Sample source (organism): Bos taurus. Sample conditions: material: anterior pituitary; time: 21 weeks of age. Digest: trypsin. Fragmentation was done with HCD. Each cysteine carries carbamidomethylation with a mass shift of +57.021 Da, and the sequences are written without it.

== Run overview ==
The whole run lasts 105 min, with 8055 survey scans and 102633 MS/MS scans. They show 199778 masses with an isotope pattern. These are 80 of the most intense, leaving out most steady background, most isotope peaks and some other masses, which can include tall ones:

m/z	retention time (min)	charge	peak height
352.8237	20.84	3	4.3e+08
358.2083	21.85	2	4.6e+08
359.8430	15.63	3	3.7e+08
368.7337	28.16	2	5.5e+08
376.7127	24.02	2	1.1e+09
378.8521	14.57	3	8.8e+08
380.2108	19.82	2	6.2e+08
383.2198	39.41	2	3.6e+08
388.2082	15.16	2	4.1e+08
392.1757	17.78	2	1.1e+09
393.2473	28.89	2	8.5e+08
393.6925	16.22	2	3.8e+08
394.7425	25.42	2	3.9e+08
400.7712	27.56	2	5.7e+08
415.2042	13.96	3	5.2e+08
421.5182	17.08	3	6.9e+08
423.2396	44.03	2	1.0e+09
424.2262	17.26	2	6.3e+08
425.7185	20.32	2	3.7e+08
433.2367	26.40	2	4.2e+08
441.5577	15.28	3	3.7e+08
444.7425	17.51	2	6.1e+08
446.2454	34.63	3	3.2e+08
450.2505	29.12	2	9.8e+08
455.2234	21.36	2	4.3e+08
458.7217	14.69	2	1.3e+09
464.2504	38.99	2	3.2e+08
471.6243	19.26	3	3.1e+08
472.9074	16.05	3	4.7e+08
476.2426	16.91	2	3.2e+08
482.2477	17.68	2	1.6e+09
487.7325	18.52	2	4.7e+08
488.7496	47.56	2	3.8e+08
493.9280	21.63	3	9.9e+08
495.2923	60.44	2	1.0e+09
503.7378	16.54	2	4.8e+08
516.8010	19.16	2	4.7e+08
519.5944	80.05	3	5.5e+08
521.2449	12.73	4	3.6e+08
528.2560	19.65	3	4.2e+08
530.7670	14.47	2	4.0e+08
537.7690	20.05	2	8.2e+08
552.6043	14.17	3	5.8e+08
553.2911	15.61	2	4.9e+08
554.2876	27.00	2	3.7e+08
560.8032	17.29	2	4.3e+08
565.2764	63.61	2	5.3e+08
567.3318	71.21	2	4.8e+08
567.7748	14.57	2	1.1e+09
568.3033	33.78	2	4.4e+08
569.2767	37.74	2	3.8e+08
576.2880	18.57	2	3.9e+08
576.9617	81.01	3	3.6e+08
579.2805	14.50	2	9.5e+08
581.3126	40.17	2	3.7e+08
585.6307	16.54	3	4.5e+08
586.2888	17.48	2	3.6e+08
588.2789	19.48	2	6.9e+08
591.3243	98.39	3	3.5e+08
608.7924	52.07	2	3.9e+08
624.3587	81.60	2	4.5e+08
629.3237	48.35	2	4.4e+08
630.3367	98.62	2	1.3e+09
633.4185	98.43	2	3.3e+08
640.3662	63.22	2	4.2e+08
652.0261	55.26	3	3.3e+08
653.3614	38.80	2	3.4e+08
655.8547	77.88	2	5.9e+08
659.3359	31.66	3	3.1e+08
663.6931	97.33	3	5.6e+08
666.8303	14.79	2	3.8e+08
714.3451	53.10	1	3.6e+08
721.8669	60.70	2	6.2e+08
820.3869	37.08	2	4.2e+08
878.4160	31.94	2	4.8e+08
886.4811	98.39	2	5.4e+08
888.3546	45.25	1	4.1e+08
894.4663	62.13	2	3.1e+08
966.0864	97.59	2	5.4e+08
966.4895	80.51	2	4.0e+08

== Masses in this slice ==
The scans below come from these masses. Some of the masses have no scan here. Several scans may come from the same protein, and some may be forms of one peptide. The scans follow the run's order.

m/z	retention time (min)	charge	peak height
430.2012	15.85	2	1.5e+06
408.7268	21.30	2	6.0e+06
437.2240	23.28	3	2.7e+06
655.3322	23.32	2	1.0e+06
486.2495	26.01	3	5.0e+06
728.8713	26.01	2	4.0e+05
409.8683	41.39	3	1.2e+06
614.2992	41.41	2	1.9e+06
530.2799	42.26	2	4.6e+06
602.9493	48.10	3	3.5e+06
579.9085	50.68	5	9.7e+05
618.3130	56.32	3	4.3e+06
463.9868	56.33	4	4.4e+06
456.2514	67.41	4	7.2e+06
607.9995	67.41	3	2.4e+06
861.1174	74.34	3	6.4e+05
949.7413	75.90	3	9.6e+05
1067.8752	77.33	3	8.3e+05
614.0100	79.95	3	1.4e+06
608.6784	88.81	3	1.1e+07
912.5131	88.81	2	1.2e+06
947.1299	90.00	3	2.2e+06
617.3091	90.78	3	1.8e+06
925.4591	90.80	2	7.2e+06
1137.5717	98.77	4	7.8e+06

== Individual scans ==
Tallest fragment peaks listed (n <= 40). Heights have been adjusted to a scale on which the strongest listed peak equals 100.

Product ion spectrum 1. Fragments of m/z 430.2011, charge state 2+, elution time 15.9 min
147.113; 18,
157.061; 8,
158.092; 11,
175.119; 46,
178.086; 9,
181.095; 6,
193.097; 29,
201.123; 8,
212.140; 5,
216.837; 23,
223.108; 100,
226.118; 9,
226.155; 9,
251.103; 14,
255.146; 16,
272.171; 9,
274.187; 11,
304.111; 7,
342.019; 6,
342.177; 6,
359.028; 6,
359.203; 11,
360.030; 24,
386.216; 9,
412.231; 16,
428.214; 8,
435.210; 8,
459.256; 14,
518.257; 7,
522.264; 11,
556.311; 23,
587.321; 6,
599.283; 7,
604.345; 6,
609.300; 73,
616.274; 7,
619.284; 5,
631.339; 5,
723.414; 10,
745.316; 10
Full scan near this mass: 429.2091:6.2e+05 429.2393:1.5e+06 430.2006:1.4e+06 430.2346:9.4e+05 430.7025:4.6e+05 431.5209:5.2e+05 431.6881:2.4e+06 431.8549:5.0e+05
Matched peaks: -
Sequence: no peptide assigned

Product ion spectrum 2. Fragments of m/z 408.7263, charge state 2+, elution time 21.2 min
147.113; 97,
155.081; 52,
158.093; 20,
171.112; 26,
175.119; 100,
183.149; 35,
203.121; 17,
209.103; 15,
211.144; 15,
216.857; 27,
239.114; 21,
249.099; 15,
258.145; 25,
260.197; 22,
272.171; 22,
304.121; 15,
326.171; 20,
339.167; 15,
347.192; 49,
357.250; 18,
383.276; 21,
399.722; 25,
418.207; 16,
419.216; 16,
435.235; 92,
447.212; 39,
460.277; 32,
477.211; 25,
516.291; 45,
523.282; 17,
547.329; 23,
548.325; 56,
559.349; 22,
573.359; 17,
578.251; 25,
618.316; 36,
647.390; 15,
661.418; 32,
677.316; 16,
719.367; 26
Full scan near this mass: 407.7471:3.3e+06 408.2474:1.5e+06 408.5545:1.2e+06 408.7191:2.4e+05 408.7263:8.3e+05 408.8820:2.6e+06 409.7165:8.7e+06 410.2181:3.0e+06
Matched peaks:
147.113  y1 +K
347.192  y3 +AE
460.277  y4 +L
573.359  y5 +L
258.145  y2-H2O
339.167  b3-H2O
523.282  b5-H2O
399.722  p-H2O²⁺
Sequence: QDLLAEK (80%)
From: Guanine nucleotide-binding protein G(s) subunit alpha isoforms short (GNAS, P04896), if the peptide is right

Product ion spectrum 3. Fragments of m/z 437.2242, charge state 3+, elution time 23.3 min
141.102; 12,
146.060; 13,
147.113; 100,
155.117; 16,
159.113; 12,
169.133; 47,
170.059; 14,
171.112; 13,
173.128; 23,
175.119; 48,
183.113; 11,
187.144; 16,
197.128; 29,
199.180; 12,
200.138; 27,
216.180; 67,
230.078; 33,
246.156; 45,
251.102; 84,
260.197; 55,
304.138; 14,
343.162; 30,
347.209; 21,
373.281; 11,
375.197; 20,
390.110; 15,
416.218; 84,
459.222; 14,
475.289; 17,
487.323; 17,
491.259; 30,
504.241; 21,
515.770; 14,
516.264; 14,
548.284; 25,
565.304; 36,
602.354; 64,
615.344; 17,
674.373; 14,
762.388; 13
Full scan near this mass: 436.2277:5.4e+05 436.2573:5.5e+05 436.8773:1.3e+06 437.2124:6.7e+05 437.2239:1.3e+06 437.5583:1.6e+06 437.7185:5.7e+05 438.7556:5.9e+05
Matched peaks:
147.113  y1 +K
260.197  y2 +I
373.281  y3 +L
187.144  y3²⁺
487.323  y4 +N
602.354  y5 +D
762.388  y6 +C
347.209  b3 +KFA
491.259  b5 +SG
548.284  b6 +G
343.162  internal DNL
390.110  internal CDN
Sequence: KFASGGCDNLIK (99%)
From: Protein SEC13 homolog (SEC13, Q3ZCC9)

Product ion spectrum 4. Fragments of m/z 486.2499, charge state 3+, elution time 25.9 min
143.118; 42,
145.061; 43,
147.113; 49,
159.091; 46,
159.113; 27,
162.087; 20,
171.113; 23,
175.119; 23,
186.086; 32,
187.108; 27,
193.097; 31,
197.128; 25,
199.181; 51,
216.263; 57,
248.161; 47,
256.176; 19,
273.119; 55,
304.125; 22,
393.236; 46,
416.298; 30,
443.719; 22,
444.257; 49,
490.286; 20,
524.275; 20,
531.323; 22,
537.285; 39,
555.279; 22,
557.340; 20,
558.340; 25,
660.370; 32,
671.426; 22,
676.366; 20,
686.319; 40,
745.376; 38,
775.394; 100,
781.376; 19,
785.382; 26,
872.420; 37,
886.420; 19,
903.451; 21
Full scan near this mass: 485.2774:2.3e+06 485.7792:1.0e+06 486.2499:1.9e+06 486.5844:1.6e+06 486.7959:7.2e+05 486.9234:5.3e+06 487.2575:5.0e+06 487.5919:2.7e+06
Matched peaks:
147.113  y1 +K
248.161  y2 +T
490.286  y4 +LE
676.366  y5 +W
256.176  b2 +VR
393.236  b3 +H
524.275  b4 +M
781.376  b6 +QE
159.091  W immonium
Sequence: VRHMQEWLETK (99%)
From: Acylphosphatase-1 (ACYP1, P41500)

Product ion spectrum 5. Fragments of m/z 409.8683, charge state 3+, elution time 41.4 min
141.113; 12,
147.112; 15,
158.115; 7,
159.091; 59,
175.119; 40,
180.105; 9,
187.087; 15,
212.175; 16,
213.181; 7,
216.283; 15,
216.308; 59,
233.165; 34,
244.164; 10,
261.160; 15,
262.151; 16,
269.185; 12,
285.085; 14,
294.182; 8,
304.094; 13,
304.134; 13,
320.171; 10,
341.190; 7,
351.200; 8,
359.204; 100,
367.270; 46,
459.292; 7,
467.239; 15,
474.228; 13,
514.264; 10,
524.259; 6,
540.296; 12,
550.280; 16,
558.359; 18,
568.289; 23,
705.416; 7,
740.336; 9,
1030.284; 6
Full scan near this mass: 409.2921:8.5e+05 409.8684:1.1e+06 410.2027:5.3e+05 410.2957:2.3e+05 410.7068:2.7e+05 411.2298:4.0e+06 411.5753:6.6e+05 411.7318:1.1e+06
Matched peaks:
175.119  y1 +R
262.151  y2 +S
359.204  y3 +P
180.105  y3²⁺
474.228  y4 +D
320.171  b2 +RY
467.239  b3 +F
568.289  b4 +T
341.190  y3-H2O
550.280  b4-H2O
540.296  a4
159.091  W immonium
Sequence: RYFTWDPSR (99%)
From: Neutral alpha-glucosidase AB (GANAB, F1N6Y1)

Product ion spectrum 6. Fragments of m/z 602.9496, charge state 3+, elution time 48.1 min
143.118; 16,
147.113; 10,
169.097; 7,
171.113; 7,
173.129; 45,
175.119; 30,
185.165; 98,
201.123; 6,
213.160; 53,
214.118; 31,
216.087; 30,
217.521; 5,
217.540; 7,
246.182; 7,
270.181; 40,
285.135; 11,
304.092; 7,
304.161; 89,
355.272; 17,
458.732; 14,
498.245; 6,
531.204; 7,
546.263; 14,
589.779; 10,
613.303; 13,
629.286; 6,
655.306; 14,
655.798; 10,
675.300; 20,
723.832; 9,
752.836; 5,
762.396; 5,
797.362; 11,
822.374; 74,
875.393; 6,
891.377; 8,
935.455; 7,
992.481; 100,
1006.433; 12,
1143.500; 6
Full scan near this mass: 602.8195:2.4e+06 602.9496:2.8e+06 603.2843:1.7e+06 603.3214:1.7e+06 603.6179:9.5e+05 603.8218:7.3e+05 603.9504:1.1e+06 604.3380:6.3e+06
Matched peaks:
175.119  y1 +R
304.161  y2 +E
458.732  y8²⁺
589.779  y10²⁺ +FD
655.306  y11²⁺ +M
723.832  y12²⁺ +H
797.362  y13²⁺ +F
214.118  b2 +VN
498.245  b4 +FH
629.286  b5 +M
891.377  b7 +FD
531.204  internal HMFD
Sequence: VNFHMFDVGGQRDER (99%)
From: Guanine nucleotide-binding protein G(s) subunit alpha isoforms short (GNAS, P04896)

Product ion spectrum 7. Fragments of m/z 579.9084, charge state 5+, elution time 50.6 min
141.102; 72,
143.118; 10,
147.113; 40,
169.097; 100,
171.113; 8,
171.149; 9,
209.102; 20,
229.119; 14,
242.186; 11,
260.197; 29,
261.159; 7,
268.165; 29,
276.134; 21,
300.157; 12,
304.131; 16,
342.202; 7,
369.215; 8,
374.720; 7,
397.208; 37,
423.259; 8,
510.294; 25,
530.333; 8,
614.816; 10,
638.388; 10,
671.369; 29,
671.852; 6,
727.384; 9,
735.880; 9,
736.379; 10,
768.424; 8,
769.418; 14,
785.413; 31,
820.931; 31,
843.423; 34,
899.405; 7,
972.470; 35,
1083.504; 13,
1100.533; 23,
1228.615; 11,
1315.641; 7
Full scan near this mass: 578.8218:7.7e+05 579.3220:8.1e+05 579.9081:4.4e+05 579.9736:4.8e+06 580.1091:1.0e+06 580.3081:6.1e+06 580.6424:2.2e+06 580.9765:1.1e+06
Matched peaks:
530.333  y4
209.102  b2 +AH
820.931  b14²⁺
769.418  y12-NH3²⁺
Sequence: AHAHLDTGRREPWLLPSQYHEIIR (60%)
From: Neutral alpha-glucosidase AB (GANAB, F1N6Y1), if the peptide is right

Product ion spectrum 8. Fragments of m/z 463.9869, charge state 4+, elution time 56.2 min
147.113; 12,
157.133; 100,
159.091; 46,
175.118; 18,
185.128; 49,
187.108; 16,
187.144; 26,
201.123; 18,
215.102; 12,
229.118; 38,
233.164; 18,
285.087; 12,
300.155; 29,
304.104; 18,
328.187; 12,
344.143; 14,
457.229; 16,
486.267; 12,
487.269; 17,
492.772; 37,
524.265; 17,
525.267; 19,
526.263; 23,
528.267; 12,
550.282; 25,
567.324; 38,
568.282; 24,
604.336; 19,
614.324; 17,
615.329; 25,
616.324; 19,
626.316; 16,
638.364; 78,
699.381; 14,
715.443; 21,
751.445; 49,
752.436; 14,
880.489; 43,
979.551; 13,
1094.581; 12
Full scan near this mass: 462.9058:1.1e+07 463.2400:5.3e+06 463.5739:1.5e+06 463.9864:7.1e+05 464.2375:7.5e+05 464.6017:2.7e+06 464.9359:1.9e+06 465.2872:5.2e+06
Compared with scan 5, the neutral mass is about 625.34 Da heavier. The peaks in common include that scan's b4 and y1. Moved by the same mass, divided by the ion's charge: scan 5's y3²⁺ to 492.772 (y8²⁺ here).
Matched peaks:
175.118  y1 +R
492.772  y8²⁺
550.282  y9²⁺ +D
568.282  b4
159.091  W immonium
Sequence: RYFTWDPSRFPQPR (90%)
From: Neutral alpha-glucosidase AB (GANAB, F1N6Y1)

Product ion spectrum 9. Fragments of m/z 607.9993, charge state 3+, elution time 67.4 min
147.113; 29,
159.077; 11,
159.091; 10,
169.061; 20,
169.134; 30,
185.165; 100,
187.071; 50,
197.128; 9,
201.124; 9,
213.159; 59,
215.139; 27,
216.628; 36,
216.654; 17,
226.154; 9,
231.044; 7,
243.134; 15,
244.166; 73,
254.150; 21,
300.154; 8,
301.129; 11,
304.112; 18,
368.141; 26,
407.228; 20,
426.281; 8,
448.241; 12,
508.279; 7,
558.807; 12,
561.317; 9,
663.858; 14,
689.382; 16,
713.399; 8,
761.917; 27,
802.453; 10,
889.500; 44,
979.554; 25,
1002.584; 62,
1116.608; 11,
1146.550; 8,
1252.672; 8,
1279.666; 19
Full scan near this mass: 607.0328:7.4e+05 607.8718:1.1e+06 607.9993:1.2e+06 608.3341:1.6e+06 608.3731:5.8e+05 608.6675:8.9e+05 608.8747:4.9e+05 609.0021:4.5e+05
Matched peaks:
147.113  y1 +K
244.166  y2 +P
407.228  y3 +Y
663.858  y10²⁺
713.399  y11²⁺ +V
761.917  y12²⁺ +P
508.279  y12³⁺
187.071  b2 +EG
300.154  b3 +I
226.154  y2-H2O
169.061  b2-H2O
159.077  a2
159.091  W immonium
Sequence: EGIPVMRPLWVHYPK (99%)
From: Neutral alpha-glucosidase AB (GANAB, F1N6Y1)
Probable second peptide in the scan: VIISLQLTAEK (2+), giving b2 213.159, y4 448.241, y6 689.382, y8 889.500, y9 1002.584

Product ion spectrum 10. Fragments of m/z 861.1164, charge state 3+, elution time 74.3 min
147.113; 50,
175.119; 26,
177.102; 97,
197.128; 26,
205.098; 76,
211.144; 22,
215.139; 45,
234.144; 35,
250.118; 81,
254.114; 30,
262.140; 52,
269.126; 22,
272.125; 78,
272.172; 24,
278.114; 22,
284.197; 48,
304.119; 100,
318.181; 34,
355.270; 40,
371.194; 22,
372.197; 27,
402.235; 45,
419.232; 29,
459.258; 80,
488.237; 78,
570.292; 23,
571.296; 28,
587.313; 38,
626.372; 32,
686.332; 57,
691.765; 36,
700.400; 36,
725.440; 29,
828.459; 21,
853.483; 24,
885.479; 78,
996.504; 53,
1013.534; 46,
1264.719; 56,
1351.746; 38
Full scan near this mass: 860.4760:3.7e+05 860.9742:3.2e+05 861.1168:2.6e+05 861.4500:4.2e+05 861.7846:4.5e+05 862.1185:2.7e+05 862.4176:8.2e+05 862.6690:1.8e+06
Matched peaks:
147.113  y1 +K
234.144  y2 +S
402.235  y4 +PA
459.258  y5 +G
587.313  y6 +Q
700.400  y7 +L
828.459  y8 +Q
885.479  y9 +G
1013.534  y10 +Q
284.197  b3 +LGL
626.372  b6 +VGW
725.440  b7 +V
853.483  b8 +Q
570.292  y6-NH3
996.504  y10-NH3
Sequence: LGLVGWVQNTDQGTVQGQLQGPASK (99%)
From: Acylphosphatase-1 (ACYP1, P41500)

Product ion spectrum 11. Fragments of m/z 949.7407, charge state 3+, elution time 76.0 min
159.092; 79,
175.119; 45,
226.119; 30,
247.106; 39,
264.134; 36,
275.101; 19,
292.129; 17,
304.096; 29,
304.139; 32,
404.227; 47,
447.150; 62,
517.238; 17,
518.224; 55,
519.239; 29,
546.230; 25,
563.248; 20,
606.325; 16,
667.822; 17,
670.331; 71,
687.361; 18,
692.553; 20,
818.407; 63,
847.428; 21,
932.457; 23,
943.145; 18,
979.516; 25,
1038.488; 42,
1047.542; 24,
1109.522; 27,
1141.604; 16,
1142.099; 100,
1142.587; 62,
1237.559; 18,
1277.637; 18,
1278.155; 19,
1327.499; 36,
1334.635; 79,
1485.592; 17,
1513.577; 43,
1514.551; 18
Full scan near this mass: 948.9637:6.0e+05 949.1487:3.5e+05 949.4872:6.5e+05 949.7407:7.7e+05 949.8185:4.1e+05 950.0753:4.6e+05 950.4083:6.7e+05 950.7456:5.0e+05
Matched peaks:
606.325  y5
818.407  y7 +PD
1038.488  y9 +GY
1109.522  y10 +A
1334.635  y13 +PGA
667.822  y13²⁺
517.238  b5
1327.499  b11
1513.577  b12 +W
1485.592  a12
226.119  internal PGA
292.129  internal AGY
159.092  W immonium
Sequence: TRDGSDYEGWCWPGAAGYPDFTNPK (90%)
From: Neutral alpha-glucosidase AB (GANAB, F1N6Y1)

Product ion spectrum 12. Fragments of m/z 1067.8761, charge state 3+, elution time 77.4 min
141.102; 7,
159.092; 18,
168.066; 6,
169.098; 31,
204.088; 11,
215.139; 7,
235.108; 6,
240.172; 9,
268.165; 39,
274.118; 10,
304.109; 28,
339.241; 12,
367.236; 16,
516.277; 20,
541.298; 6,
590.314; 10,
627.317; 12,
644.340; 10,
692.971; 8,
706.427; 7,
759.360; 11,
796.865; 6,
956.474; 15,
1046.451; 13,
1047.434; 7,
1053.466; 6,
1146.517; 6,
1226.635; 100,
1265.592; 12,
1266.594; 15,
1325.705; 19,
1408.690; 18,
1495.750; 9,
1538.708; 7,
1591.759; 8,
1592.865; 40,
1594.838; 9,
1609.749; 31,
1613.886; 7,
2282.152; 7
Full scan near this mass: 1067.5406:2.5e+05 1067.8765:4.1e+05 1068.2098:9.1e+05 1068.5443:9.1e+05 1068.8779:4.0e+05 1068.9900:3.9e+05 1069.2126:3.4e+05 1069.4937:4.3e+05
Matched peaks:
516.277  y5
644.340  y6 +Q
759.360  y7 +D
1226.635  y12
1325.705  y13 +V
1592.865  y16 +PAV
1265.592  b12
1538.708  b14 +SW
1609.749  b15 +A
627.317  y6-NH3
1591.759  b15-H2O
796.865  b15-NH3²⁺
141.102  internal AP-CO
169.098  internal AP
215.139  internal TI
268.165  internal PAV
274.118  internal SW
367.236  internal PAVV
159.092  W immonium
1266.594  b12 isotope
Sequence: INNAHTIGCNAVSWAPAVVPGSLIDQPSGQK (90%)
From: Protein SEC13 homolog (SEC13, Q3ZCC9)

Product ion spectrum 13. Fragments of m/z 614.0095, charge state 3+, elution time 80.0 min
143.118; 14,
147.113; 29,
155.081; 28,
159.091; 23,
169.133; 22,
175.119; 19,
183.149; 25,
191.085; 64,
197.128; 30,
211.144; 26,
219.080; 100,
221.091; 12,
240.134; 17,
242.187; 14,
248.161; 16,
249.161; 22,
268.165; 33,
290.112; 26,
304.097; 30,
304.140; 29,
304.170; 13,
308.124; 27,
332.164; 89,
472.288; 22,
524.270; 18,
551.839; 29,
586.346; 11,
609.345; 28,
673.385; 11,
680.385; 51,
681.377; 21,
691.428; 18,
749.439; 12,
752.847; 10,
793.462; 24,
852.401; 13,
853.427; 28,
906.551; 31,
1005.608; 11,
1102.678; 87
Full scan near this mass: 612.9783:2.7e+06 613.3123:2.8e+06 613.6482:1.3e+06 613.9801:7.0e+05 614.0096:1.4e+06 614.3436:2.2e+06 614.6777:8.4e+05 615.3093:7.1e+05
Matched peaks:
175.119  y1 +R
472.288  y4 +SPL
609.345  y5 +H
680.385  y6 +A
793.462  y7 +L
906.551  y8 +L
1102.678  y10 +PV
551.839  y10²⁺
219.080  b2 +M[Oxidation]A
332.164  b3 +L
155.081  b2-CH4SO
268.165  b3-CH4SO
191.085  a2
304.170  a3
169.133  internal VP-CO
183.149  internal PL-CO
197.128  internal VP
211.144  internal PL
221.091  internal YG
290.112  internal YGS-H2O
308.124  internal YGS
Sequence: M[Oxidation]ALYGSVPVLLAHSPLR (99%)
From: Neutral alpha-glucosidase AB (GANAB, F1N6Y1)

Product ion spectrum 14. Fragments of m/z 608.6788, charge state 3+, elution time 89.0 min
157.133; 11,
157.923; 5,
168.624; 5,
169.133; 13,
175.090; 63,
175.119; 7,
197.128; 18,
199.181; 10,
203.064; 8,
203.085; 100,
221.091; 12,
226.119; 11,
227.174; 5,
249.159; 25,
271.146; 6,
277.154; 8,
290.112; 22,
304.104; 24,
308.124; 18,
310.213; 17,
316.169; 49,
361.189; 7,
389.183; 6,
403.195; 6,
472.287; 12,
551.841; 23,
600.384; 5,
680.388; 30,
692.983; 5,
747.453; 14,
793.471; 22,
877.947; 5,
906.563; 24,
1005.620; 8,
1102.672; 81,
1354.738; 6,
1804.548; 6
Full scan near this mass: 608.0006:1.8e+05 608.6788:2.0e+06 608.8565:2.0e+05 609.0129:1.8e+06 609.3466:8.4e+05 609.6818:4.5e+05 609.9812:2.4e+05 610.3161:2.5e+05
Compared with scan 13, the neutral mass is about 15.99 Da lighter. Recurring here: that scan's y1, y4, y6, y7, y10 and y10²⁺. Moved by the same mass: that scan's b2 to 203.085, b3 to 316.169.
Matched peaks:
175.119  y1 +R
472.287  y4 +SPL
680.388  y6 +AH
793.471  y7 +L
1005.620  y9 +VL
1102.672  y10 +P
551.841  y10²⁺
203.085  b2 +MA
316.169  b3 +L
175.090  a2
169.133  internal VP-CO
197.128  internal VP
199.181  internal LL-CO
221.091  internal YG
227.174  internal LL
249.159  internal LY-CO
277.154  internal LY
290.112  internal YGS-H2O
308.124  internal YGS
310.213  internal PVL
Sequence: MALYGSVPVLLAHSPLR (99%)
From: Neutral alpha-glucosidase AB (GANAB, F1N6Y1)

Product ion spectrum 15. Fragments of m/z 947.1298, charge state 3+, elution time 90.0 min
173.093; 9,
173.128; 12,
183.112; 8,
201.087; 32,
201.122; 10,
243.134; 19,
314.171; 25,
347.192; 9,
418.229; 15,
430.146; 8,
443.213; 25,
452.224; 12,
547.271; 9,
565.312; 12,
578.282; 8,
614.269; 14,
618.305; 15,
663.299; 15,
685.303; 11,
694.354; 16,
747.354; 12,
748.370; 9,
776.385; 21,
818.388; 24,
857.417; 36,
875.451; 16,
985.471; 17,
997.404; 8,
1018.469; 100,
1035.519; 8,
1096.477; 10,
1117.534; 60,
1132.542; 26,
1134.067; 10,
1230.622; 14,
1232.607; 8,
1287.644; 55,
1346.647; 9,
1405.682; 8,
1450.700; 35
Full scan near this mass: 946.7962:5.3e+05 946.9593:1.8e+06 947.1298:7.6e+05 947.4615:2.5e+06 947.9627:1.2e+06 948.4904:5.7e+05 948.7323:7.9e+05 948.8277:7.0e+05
Matched peaks:
452.224  y3 +YNR
565.312  y4 +L
694.354  y5 +E
857.417  y6 +Y
985.471  y7 +Q
1132.542  y8 +F
1346.647  y10 +DV
201.122  b2 +VT
183.112  b2-H2O
173.128  a2
Sequence: VTEGGEPYRLYNLDVFQYELYNR at M+1 (85%)
From: Neutral alpha-glucosidase AB (GANAB, F1N6Y1)

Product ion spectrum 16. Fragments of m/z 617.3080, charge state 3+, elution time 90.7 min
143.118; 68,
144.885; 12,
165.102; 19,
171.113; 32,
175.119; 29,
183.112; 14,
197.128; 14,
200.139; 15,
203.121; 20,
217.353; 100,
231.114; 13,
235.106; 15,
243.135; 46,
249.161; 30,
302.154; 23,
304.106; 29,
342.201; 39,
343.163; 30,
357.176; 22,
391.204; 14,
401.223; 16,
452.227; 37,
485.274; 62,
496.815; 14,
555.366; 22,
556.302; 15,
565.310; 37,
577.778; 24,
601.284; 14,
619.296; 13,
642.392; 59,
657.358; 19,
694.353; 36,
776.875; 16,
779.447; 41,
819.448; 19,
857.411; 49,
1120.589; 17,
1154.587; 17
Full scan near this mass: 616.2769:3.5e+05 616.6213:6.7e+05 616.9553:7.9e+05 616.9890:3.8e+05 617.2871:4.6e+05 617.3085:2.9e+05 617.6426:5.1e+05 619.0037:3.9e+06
Matched peaks:
175.119  y1 +R
452.227  y3 +YN
565.310  y4 +L
694.353  y5 +E
857.411  y6 +Y
391.204  b3 +LYN
249.161  a2
343.163  internal NLD
Sequence: LYNLDVFQYELYNR (99%)
From: Neutral alpha-glucosidase AB (GANAB, F1N6Y1)

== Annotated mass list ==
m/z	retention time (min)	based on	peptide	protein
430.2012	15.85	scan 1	unlabelled	-
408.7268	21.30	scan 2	QDLLAEK (uncertain)	GNAS, if the peptide is right
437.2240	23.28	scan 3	KFASGGCDNLIK	SEC13
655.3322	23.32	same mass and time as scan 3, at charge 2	KFASGGCDNLIK	SEC13
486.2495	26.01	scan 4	VRHMQEWLETK	ACYP1
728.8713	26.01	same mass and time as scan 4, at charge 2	VRHMQEWLETK	ACYP1
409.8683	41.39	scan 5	RYFTWDPSR	GANAB
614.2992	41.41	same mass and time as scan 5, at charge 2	RYFTWDPSR	GANAB
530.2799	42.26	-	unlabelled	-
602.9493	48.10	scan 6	VNFHMFDVGGQRDER	GNAS
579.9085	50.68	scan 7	AHAHLDTGRREPWLLPSQYHEIIR (uncertain)	GANAB, if the peptide is right
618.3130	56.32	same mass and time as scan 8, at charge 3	RYFTWDPSRFPQPR	GANAB
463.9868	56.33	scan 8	RYFTWDPSRFPQPR	GANAB
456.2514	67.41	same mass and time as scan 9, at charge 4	EGIPVMRPLWVHYPK	GANAB
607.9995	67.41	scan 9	EGIPVMRPLWVHYPK	GANAB
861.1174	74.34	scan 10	LGLVGWVQNTDQGTVQGQLQGPASK	ACYP1
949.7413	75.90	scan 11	TRDGSDYEGWCWPGAAGYPDFTNPK	GANAB
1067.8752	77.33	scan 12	INNAHTIGCNAVSWAPAVVPGSLIDQPSGQK	SEC13
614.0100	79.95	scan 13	M[Oxidation]ALYGSVPVLLAHSPLR	GANAB
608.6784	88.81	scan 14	MALYGSVPVLLAHSPLR	GANAB
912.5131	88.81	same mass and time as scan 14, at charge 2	MALYGSVPVLLAHSPLR	GANAB
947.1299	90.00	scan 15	VTEGGEPYRLYNLDVFQYELYNR at M+1	GANAB
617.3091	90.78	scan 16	LYNLDVFQYELYNR	GANAB
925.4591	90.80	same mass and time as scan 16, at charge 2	LYNLDVFQYELYNR	GANAB
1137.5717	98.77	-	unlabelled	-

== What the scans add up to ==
- Scans 3 and 12: 2 peptides of Protein SEC13 homolog (SEC13, Q3ZCC9). These scans cover residues 145-175 and 181-192 of its 322 residues.
- Scans 4 and 10: 2 peptides of Acylphosphatase-1 (ACYP1, P41500). These scans cover residues 36-71 of its 101 residues.
- Scans 5, 8, 9, 11, 13, 14, 15 and 16: 7 peptides of Neutral alpha-glucosidase AB (GANAB, F1N6Y1). These scans cover residues 292-331, 459-472, 514-538 and 743-757 of its 966 residues. Scan 7 may belong here too.